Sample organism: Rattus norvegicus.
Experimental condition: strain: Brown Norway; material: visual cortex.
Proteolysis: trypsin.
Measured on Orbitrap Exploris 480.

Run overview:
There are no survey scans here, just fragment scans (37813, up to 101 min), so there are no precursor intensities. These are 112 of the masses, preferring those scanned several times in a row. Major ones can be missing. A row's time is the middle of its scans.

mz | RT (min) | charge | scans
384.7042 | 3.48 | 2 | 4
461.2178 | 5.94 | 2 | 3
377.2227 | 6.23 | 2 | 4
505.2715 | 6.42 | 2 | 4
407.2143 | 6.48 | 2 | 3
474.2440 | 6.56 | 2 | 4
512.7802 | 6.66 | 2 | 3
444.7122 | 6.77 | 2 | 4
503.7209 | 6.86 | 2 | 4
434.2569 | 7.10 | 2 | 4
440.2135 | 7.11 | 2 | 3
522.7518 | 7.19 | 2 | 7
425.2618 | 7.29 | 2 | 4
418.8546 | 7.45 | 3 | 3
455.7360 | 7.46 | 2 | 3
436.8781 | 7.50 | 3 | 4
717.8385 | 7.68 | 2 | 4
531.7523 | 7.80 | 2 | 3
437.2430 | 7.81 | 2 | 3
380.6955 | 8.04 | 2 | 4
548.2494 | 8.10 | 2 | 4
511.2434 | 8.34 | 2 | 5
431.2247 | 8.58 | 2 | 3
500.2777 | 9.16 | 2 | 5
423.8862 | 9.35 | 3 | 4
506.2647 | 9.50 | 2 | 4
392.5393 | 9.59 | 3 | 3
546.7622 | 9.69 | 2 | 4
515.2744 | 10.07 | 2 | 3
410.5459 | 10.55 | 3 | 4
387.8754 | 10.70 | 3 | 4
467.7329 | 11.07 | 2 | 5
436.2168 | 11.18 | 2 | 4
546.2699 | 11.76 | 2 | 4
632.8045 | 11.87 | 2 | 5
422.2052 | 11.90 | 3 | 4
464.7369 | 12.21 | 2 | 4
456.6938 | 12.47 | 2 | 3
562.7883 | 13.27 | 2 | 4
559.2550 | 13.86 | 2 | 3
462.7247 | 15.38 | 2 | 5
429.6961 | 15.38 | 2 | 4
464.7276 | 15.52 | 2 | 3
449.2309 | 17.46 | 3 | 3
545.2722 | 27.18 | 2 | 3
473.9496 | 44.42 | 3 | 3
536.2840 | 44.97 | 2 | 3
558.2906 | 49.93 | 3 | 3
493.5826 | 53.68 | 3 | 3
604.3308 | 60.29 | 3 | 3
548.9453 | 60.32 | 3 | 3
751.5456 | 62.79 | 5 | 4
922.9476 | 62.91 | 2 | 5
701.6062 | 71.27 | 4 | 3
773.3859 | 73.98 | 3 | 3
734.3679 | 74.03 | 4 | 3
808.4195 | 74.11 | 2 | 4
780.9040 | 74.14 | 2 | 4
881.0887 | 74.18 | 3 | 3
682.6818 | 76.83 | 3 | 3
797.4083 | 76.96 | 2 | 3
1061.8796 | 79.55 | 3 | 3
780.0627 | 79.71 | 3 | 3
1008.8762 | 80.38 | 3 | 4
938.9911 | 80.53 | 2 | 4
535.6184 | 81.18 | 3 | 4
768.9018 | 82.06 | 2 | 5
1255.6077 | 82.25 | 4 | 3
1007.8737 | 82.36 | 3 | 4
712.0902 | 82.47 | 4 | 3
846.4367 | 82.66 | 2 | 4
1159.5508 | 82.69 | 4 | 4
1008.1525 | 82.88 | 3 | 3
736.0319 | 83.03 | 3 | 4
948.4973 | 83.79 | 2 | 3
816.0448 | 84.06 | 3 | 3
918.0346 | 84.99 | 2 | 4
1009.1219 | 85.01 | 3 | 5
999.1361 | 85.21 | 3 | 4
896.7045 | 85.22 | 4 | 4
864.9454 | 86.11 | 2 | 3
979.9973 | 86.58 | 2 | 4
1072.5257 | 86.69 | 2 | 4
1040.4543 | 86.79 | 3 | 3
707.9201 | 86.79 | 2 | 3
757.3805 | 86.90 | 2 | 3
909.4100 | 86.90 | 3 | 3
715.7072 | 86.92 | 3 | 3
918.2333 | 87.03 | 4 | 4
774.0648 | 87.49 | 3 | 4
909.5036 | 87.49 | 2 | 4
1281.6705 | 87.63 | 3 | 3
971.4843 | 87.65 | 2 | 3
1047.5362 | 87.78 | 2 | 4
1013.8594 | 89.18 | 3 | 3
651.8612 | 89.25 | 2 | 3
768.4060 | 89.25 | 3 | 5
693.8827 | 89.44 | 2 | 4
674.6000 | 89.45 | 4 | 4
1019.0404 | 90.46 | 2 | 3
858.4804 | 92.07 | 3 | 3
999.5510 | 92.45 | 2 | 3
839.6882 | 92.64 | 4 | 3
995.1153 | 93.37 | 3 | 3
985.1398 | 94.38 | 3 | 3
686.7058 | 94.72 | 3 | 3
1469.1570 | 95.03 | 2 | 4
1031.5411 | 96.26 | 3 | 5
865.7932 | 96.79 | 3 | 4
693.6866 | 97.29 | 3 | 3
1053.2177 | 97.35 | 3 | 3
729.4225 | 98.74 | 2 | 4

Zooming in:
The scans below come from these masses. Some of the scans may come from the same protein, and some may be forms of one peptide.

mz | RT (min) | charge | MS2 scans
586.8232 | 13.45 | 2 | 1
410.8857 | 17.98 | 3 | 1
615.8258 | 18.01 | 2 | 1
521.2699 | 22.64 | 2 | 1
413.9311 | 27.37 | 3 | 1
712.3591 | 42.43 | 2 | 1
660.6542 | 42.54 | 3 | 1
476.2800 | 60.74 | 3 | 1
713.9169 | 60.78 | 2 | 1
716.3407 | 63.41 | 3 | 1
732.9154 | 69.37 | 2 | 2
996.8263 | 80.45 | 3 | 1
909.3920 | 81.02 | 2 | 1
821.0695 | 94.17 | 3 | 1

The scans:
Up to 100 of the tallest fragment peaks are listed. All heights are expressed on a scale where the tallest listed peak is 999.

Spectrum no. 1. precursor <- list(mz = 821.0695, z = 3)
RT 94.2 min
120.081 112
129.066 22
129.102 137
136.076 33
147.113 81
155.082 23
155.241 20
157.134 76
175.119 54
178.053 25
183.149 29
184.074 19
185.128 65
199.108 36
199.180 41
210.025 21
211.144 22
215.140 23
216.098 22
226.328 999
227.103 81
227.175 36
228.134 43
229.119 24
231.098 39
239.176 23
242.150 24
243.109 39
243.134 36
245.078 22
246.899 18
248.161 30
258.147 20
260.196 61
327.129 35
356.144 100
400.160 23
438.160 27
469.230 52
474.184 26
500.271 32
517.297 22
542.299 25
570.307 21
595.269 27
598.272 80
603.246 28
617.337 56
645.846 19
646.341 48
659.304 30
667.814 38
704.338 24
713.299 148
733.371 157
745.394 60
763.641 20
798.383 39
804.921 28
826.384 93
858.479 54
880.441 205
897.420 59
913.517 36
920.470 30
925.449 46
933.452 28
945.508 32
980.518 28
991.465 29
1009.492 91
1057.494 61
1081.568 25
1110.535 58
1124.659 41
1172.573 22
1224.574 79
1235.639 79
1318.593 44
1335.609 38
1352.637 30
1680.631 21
Interpreted peaks: 147.113: y1 +K | 260.196: y2 +L | 517.297: y4 +QE | 646.341: y5 +E | 733.371: y6 +S | 880.441: y7 +F | 1009.492: y8 +E | 1110.535: y9 +T | 1224.574: y10 +N | 1352.637: y11 +Q | 185.128: b2 +LA | 897.420: b8 | 129.102: y1-H2O | 500.271: y4-NH3 | 991.465: y8-H2O | 1335.609: y11-NH3 | 667.814: y11-H2O²⁺ | 157.134: a2 | 356.144: int(PEE) | 469.230: int(PEEL) | 474.184: int(SEQE) | 598.272: int(PEELE) | 713.299: int(PEELED) | 120.081: imm F
Best match: LAPEELEDLVQNTEFSEQELK
ID confidence: near certain

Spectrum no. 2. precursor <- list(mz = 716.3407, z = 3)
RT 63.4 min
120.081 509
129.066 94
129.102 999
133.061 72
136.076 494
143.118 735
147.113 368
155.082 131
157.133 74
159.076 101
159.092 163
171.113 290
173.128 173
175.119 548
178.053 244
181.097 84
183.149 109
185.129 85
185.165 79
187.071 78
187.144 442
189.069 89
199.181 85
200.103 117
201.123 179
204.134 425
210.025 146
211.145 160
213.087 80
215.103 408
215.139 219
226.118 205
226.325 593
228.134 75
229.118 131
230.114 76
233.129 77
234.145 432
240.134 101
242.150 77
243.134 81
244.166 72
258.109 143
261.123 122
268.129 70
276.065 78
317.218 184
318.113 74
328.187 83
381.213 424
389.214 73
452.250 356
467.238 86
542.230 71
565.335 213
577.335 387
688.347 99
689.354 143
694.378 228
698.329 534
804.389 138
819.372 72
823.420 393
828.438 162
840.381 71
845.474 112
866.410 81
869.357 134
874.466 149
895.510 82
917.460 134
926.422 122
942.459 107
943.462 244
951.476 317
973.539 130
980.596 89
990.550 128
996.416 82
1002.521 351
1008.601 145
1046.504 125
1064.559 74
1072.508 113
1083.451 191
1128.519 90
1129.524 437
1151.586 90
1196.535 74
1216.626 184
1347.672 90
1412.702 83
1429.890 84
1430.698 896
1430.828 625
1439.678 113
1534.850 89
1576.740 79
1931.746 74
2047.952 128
Interpreted peaks: 147.113: y1 +K | 234.145: y2 +S | 381.213: y3 +F | 452.250: y4 +A | 565.335: y5 +L | 694.378: y6 +E | 823.420: y7 +E | 951.476: y8 +Q | 1064.559: y9 +L | 1151.586: y10 +S | 1439.678: y12 +C[Carbamidomethyl]Q | 1576.740: y13 +H | 2047.952: y17 | 215.103: b2 +VD | 328.187: b3 +L | 996.416: b8 | 1083.451: b9 +S | 542.230: b9²⁺ | 1196.535: b10 +L | 129.102: y1-H2O | 467.238: y8-H2O²⁺ | 120.081: imm F
Best match: VDLENHC[Carbamidomethyl]QSLQEELAFSK
ID confidence: near certain
Likely also present: GIMGEDSYPYIGK [z=2] - 171.113: b2 | 204.134: y2 | 317.218: y3 | 577.335: y5 | 942.459: y8 | 1128.519: y10

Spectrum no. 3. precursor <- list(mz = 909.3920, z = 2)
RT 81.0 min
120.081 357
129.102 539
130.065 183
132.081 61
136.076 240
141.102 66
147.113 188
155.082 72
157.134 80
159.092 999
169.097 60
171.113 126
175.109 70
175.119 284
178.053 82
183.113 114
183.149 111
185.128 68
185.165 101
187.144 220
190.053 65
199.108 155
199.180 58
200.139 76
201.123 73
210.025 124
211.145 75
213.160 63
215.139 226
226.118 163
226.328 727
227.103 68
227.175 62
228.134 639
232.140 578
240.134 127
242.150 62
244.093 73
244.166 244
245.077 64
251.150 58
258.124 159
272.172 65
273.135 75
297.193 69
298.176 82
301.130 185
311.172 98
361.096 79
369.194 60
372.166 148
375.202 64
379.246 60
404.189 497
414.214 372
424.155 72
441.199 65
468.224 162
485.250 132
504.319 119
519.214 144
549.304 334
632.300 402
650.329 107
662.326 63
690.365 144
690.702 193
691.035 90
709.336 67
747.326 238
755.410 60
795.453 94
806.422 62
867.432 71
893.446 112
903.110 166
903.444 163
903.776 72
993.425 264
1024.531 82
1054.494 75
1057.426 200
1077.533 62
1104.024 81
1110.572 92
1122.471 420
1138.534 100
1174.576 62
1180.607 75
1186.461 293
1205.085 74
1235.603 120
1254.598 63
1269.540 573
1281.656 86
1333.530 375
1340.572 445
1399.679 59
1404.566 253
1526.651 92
Interpreted peaks: 175.119: y1 +R | 232.140: y2 +G | 404.189: y4 +GD | 519.214: y5 +D | 632.300: y6 +L | 747.326: y7 +D | 1057.426: y9 +M[Oxidation]Y | 1186.461: y10 +E | 1333.530: y11 +F | 1404.566: y12 +A | 228.134: b2 +LN | 414.214: b3 +W | 485.250: b4 +A | 993.425: y9-CH4SO | 1122.471: y10-CH4SO | 1269.540: y11-CH4SO | 1340.572: y12-CH4SO | 1526.651: y13-CH4SO | 468.224: b4-NH3 | 200.139: a2 | 372.166: int(NWA) | 424.155: int(FEM[Oxidation]) | 120.081: imm F | 136.076: imm Y | 159.092: imm W
Best match: LNWAFEM[Oxidation]YDLDGDGR
ID confidence: near certain

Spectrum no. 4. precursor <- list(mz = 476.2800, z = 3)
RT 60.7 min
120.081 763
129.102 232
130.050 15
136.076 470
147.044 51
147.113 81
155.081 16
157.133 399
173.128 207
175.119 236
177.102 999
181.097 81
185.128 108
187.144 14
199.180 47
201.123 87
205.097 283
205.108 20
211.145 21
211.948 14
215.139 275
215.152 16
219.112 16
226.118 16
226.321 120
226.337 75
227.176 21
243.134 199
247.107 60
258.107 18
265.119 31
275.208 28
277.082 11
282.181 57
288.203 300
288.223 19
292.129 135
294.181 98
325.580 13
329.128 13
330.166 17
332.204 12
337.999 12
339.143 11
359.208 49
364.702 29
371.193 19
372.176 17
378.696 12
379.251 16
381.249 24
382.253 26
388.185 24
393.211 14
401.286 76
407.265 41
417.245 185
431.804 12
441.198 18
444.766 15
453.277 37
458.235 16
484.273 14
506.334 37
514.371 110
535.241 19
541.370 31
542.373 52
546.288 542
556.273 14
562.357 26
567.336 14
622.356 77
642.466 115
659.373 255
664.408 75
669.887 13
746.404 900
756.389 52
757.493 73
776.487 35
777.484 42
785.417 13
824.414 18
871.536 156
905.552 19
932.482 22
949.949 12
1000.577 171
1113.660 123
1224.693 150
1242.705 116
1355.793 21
Interpreted peaks: 175.119: y1 +R | 288.203: y2 +L | 401.286: y3 +L | 514.371: y4 +L | 642.466: y5 +K | 757.493: y6 +D | 379.251: y6²⁺ | 871.536: y7 +N | 1000.577: y8 +E | 1113.660: y9 +L | 1242.705: y10 +E | 1355.793: y11 +L | 185.128: b2 +AL | 1224.693: y10-H2O | 669.887: y11-NH3²⁺ | 157.133: a2 | 372.176: int(ELE)
Best match: ALELENDKLLLR
ID confidence: near certain

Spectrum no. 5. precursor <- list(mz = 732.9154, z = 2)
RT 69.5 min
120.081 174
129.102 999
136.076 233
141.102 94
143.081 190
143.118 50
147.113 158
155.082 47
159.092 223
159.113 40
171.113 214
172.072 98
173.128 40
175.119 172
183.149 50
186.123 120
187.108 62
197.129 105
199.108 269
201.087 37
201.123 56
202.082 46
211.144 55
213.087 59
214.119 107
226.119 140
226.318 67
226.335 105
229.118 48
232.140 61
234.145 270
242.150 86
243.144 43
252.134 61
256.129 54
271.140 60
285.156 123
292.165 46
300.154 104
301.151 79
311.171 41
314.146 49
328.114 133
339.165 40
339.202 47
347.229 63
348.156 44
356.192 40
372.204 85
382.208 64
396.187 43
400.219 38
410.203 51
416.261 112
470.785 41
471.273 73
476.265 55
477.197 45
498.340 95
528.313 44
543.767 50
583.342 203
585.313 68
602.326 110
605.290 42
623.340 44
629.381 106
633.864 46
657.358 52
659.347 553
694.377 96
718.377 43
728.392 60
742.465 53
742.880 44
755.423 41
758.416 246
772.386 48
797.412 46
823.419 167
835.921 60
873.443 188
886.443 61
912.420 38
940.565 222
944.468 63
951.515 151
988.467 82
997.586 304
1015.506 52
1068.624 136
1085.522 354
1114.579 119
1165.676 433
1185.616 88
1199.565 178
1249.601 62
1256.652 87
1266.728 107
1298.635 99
Interpreted peaks: 175.119: y1 +R | 498.340: y4 +PLI | 629.381: y5 +M | 742.465: y6 +I | 940.565: y8 +PT | 470.785: y8²⁺ | 997.586: y9 +G | 1068.624: y10 +A | 1165.676: y11 +P | 583.342: y11²⁺ | 1266.728: y12 +T | 633.864: y12²⁺ | 199.108: b2 +TP | 300.154: b3 +T | 171.113: a2 | 226.119: int(PAG) | 256.129: int(GPT)
Best match: TPTPAGPTIMPLIR
ID confidence: near certain
Likely also present: AAVNGLWGKVNPDDVGGEALGR [z=3] - 143.081: b2 | 232.140: y2 | 242.150: b3 | 356.192: b4 | 416.261: y4 | 602.326: y6 | 659.347: y7 | 758.416: y8 | 873.443: y9 | 988.467: y10 | 1085.522: y11 | 1199.565: y12 | 1298.635: y13

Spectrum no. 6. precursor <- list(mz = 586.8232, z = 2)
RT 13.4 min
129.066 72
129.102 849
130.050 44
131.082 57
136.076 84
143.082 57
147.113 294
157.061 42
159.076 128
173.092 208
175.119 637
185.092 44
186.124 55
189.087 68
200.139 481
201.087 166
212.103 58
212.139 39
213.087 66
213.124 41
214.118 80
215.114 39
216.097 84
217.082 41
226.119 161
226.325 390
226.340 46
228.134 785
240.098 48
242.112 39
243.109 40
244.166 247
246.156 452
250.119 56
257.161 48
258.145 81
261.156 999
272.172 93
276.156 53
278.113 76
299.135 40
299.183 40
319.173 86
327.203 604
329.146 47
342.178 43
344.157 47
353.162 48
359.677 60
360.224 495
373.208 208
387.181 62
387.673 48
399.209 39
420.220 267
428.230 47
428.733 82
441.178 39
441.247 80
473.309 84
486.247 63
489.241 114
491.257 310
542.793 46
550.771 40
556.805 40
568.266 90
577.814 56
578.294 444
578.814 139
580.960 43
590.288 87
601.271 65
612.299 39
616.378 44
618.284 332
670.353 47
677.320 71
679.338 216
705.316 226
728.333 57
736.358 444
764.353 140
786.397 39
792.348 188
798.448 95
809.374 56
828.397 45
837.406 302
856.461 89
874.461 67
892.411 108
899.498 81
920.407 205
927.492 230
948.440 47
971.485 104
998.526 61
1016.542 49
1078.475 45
Interpreted peaks: 175.119: y1 +R | 246.156: y2 +A | 616.378: y5 +LKE | 874.461: y7 +EE | 143.082: b2 +AA | 299.183: b3 +R | 428.230: b4 +E | 670.353: b6 +EL | 798.448: b7 +K | 927.492: b8 +E | 998.526: b9 +A | 856.461: y7-H2O | 428.733: y7-H2O²⁺ | 542.793: y9-NH3²⁺ | 491.257: b9-NH3²⁺ | 899.498: a8 | 577.814: p-H2O²⁺
Best match: AAREELKEAR
ID confidence: near certain
Likely also present: SRTGSESSQTGTSATSGR [z=3] - 319.173: y3 | 420.220: y4 | 489.241: b5 | 578.294: y6 | 618.284: b6 | 679.338: y7 | 705.316: b7 | 736.358: y8 | 792.348: b8 | 837.406: y9 | 920.407: b9 | 1078.475: b11

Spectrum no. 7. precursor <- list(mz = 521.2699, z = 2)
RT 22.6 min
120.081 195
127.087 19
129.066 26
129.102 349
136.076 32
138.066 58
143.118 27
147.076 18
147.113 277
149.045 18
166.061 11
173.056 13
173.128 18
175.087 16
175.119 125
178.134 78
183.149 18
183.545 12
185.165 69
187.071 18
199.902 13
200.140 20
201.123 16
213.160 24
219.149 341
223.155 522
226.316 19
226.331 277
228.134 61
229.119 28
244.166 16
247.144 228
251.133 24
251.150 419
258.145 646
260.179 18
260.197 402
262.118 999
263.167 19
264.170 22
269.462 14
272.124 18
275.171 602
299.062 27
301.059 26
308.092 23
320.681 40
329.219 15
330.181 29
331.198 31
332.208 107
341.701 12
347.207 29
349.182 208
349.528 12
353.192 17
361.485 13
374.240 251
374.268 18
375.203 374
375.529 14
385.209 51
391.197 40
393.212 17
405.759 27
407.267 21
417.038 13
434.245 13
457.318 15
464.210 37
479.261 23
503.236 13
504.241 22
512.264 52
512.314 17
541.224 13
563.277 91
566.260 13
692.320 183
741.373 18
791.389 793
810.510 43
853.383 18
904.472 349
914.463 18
Interpreted peaks: 175.119: y1 +R | 349.182: y3 +SS | 464.210: y4 +D | 563.277: y5 +V | 692.320: y6 +E | 791.389: y7 +V | 904.472: y8 +L | 251.150: b2 +HL | 479.261: b4 +VE | 332.208: b3-H2O | 223.155: a2 | 512.264: p-H2O²⁺
Best match: HLVEVDSSR
ID confidence: near certain

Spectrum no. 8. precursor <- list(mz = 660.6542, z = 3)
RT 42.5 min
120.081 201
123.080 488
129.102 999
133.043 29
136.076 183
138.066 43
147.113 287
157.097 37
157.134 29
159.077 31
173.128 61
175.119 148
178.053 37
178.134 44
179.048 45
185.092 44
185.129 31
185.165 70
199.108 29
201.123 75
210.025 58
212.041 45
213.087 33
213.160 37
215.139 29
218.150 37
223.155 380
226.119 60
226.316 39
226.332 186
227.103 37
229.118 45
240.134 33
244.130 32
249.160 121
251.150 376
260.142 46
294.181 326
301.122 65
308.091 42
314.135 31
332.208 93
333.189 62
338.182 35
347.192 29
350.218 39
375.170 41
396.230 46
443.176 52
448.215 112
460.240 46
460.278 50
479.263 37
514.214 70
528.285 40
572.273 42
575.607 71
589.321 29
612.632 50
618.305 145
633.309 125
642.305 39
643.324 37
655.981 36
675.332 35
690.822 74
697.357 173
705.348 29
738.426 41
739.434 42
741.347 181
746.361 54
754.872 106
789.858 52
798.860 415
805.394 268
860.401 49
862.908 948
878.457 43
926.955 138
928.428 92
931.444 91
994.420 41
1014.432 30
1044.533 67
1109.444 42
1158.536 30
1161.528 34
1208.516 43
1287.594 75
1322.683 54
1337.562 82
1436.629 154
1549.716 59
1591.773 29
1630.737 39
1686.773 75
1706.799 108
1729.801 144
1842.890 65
Relative to scan 7, this peptide measures about 938.42 Da heavier. Shared peaks include that scan's b2 and b4. Moved by the same mass: scan 7's y3 to 1287.594 (y10 here), y6 to 1630.737 (y13 here), y7 to 1729.801 (y14 here), y8 to 1842.890 (y15 here).
Interpreted peaks: 147.113: y1 +K | 294.181: y2 +F | 572.273: y4 +YD | 1287.594: y10 | 1630.737: y13 +EVD | 1729.801: y14 +V | 1842.890: y15 +L | 251.150: b2 +HL | 350.218: b3 +V | 479.263: b4 +E | 240.134: b4²⁺ | 1686.773: b14 | 129.102: y1-H2O | 332.208: b3-H2O | 223.155: a2 | 120.081: imm F | 136.076: imm Y
Best match: HLVEVDSSRQQEYDFK
ID confidence: near certain

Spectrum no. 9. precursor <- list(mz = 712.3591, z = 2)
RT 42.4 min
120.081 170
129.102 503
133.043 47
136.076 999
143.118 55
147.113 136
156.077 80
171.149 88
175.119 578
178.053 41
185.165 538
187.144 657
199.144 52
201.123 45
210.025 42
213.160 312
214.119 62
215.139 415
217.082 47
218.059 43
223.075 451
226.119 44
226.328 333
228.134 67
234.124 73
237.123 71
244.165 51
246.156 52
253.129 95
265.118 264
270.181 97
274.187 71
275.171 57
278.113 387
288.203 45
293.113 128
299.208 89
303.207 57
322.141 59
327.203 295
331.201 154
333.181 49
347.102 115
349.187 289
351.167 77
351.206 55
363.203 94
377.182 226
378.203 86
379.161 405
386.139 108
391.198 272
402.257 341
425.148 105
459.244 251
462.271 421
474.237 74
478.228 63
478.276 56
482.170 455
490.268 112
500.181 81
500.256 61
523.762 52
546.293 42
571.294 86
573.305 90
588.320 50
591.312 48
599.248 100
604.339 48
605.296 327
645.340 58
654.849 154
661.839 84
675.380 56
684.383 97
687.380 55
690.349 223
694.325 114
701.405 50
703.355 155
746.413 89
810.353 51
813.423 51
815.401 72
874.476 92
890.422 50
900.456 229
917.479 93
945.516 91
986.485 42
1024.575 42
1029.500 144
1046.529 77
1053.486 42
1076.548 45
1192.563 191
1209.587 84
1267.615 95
Interpreted peaks: 175.119: y1 +R | 402.257: y3 +AR | 588.320: y5 +AD | 701.405: y6 +L | 351.206: y6²⁺ | 917.479: y8 +SE | 459.244: y8²⁺ | 1046.529: y9 +E | 523.762: y9²⁺ | 1209.587: y10 +Y | 605.296: y10²⁺ | 661.839: y11²⁺ +L | 215.139: b2 +TL | 378.203: b3 +Y | 500.256: y4-NH3 | 571.294: y5-NH3 | 684.383: y6-NH3 | 813.423: y7-NH3 | 900.456: y8-NH3 | 1029.500: y9-NH3 | 1192.563: y10-NH3 | 187.144: a2 | 703.355: p-H2O²⁺ | 136.076: imm Y
Best match: TLYESELADARR
ID confidence: near certain

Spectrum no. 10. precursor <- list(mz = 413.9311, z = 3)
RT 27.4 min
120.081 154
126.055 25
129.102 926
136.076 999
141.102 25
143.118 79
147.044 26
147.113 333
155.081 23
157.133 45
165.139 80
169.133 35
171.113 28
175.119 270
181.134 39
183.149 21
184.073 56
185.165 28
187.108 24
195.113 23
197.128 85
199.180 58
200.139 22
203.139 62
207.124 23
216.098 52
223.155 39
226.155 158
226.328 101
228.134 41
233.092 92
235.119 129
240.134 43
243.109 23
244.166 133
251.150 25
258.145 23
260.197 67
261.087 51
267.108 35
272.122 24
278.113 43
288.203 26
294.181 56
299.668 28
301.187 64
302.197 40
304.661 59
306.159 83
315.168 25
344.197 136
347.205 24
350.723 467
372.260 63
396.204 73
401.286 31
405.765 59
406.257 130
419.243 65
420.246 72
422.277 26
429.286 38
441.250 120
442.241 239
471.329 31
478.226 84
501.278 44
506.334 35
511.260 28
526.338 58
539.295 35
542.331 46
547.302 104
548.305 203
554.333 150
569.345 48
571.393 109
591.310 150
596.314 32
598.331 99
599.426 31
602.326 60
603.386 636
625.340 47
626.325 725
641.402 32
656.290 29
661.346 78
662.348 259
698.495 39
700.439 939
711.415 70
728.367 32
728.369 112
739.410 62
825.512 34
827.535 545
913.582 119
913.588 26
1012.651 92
Interpreted peaks: 147.113: y1 +K | 372.260: y3 +PK | 471.329: y4 +V | 599.426: y5 +K | 698.495: y6 +V | 913.582: y8 +SQ | 1012.651: y9 +V | 228.134: b3 +GGI | 129.102: y1-H2O | 200.139: a3
Best match: GGIVSQVKVPKK
ID confidence: very likely

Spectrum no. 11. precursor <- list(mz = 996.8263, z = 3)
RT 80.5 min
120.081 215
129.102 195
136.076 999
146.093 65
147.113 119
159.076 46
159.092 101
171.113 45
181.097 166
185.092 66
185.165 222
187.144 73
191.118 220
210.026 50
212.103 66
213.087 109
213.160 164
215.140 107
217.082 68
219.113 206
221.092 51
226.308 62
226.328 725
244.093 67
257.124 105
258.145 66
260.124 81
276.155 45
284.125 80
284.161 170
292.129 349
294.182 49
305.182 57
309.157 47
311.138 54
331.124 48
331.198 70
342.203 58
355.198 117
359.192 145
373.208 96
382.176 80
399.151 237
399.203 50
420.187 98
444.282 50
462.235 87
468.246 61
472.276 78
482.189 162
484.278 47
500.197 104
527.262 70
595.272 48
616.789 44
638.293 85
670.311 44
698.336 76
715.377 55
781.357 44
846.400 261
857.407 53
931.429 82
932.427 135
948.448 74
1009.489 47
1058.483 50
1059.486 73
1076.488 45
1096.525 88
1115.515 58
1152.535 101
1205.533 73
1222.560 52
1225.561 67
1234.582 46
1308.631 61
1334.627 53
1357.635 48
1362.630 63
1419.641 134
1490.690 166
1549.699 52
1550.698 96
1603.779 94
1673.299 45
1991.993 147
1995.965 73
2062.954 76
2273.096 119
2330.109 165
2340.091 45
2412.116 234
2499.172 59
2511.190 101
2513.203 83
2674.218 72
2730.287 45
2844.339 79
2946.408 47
Interpreted peaks: -
Best match: no reliable match
Several fragments fit a peptide of similar m/z: AFYQQPDADTIGYVASEEAFVKESKEETPGTEWEK [z=4] - 147.113: y1 | 219.113: b2 | 276.155: y2 | 382.176: b3 | 462.235: y3 | 638.293: b5 | 846.400: y7 | 1076.488: y9 | 1205.533: y10 | 1549.699: y13 | 2340.091: y20 | 2730.287: y24

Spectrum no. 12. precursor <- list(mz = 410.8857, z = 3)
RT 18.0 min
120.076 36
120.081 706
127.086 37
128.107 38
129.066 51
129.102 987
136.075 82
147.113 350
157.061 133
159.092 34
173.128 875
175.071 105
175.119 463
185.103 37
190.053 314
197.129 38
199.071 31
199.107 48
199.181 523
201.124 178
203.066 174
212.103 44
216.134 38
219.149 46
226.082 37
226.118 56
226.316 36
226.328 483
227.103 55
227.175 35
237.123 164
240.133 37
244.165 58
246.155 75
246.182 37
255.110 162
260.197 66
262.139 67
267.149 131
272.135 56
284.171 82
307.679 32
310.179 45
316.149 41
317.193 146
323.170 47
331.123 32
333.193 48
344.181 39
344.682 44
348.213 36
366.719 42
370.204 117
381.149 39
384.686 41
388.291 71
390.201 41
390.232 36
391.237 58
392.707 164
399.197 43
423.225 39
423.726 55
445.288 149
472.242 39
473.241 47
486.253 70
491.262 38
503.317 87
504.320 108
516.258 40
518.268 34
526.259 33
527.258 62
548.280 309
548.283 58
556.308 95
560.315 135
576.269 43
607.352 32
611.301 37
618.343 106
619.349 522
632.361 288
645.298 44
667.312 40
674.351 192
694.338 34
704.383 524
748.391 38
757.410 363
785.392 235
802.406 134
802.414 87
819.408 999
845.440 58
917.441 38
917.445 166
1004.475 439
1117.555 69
Interpreted peaks: 175.119: y1 +R | 246.155: y2 +A | 317.193: y3 +A | 445.288: y4 +K | 560.315: y5 +D | 674.351: y6 +N | 802.414: y7 +Q | 917.445: y8 +D | 1004.475: y9 +S | 1117.555: y10 +I | 227.175: b2 +LI | 785.392: y7-NH3 | 392.707: y7-H2O²⁺ | 199.181: a2 | 316.149: int(ISD) | 331.123: int(SDQ)
Best match: LISDQNDKAAR
ID confidence: near certain

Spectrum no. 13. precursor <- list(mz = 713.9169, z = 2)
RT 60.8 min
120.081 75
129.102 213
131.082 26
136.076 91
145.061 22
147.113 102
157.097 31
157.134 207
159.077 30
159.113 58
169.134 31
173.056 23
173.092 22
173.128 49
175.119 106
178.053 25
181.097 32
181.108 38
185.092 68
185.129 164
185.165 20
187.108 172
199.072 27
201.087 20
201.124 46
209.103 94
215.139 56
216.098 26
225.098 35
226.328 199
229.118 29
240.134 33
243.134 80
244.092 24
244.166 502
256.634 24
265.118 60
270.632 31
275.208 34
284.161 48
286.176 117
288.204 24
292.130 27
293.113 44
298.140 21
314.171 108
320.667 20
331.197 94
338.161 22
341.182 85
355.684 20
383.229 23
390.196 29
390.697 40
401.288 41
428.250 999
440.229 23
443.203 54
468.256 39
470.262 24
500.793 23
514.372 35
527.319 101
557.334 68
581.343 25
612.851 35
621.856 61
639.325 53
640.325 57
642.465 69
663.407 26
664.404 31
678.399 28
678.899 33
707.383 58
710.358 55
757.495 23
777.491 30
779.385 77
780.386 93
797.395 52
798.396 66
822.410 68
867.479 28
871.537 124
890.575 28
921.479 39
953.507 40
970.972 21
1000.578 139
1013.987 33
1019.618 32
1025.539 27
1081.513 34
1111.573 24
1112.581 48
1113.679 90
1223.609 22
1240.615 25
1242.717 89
Same neutral mass as scan 4, in a different charge state and at about the same time. The peaks in common include scan 4's y2, y3, y4, y5, y6, y7, y8 and y10.
Interpreted peaks: 175.119: y1 +R | 288.204: y2 +L | 401.288: y3 +L | 514.372: y4 +L | 642.465: y5 +K | 757.495: y6 +D | 871.537: y7 +N | 1000.578: y8 +E | 500.793: y8²⁺ | 557.334: y9²⁺ +L | 1242.717: y10 +E | 621.856: y10²⁺ | 678.399: y11²⁺ +L | 185.129: b2 +AL | 314.171: b3 +E | 612.851: y10-H2O²⁺ | 157.134: a2 | 286.176: a3 | 678.899: y11²⁺ 13C
Best match: ALELENDKLLLR
ID confidence: near certain
Likely also present: HAFSPVASVESASGEVLHSPK [z=3] - 147.113: y1 | 209.103: b2 | 244.166: y2 | 331.197: y3 | 443.203: b4 | 468.256: y4 | 581.343: y5 | 639.325: b6 | 710.358: b7 | 797.395: b8 | 953.507: y9 | 1111.573: y11 | 1240.615: y12

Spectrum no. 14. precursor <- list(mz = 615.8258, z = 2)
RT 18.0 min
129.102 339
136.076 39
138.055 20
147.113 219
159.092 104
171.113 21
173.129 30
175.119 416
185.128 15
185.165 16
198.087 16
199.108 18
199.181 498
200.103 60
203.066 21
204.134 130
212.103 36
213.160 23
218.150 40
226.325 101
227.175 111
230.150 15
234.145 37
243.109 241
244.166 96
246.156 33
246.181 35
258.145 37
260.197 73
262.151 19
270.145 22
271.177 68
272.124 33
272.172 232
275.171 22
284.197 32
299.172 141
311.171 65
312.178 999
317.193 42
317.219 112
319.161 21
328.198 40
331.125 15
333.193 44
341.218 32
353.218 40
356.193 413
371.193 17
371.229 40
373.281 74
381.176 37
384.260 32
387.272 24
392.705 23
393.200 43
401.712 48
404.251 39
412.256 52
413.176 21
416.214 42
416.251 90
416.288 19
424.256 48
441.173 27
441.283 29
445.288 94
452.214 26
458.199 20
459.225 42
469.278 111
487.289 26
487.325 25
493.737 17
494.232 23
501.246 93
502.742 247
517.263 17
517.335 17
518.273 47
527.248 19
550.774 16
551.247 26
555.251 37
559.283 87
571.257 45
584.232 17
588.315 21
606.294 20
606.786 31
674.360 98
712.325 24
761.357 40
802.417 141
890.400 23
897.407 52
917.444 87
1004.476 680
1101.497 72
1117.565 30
The same neutral mass as scan 12, in a different charge state and at about the same time. Shared peaks include that scan's y2, y3, y4, y6, y7, y8, y9 and y10.
Interpreted peaks: 175.119: y1 +R | 246.156: y2 +A | 317.193: y3 +A | 445.288: y4 +K | 674.360: y6 +ND | 802.417: y7 +Q | 401.712: y7²⁺ | 917.444: y8 +D | 459.225: y8²⁺ | 1004.476: y9 +S | 502.742: y9²⁺ | 1117.565: y10 +I | 559.283: y10²⁺ | 227.175: b2 +LI | 392.705: y7-H2O²⁺ | 393.200: y7-NH3²⁺ | 493.737: y9-H2O²⁺ | 494.232: y9-NH3²⁺ | 550.774: y10-NH3²⁺ | 199.181: a2 | 271.177: int(KAA) | 331.125: int(SDQ)
Best match: LISDQNDKAAR
ID confidence: near certain

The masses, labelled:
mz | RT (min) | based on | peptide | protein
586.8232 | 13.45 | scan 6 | AAREELKEAR | Lmnb2
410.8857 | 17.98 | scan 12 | LISDQNDKAAR | Lmnb2
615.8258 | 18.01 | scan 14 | LISDQNDKAAR | Lmnb2
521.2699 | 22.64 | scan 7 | HLVEVDSSR | Lmnb2
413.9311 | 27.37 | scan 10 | GGIVSQVKVPKK | Uba1
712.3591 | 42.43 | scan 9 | TLYESELADARR | Lmnb2
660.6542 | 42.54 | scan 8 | HLVEVDSSRQQEYDFK | Lmnb2
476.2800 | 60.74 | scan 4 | ALELENDKLLLR | Lmnb2
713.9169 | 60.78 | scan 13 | ALELENDKLLLR | Lmnb2
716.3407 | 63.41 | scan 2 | VDLENHC[Carbamidomethyl]QSLQEELAFSK | Lmnb2
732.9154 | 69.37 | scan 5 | TPTPAGPTIMPLIR | Qki
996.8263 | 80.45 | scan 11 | unknown | -
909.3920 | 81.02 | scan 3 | LNWAFEM[Oxidation]YDLDGDGR | Hpcal4
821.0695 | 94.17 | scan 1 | LAPEELEDLVQNTEFSEQELK | Hpcal4

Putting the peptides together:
- Scans 1 and 3: 2 peptides of Hippocalcin-like protein 4 (Hpcal4, P35332). These scans cover residues 8-28 and 101-115 of its 191 residues.
- Scans 2, 4, 6, 7, 8, 9, 12, 13 and 14: 7 peptides of Lamin B2 (Lmnb2, A0A8I5ZMS1). These scans cover residues 62-73, 90-101, 202-219, 236-251 and 287-307 of its 585 residues.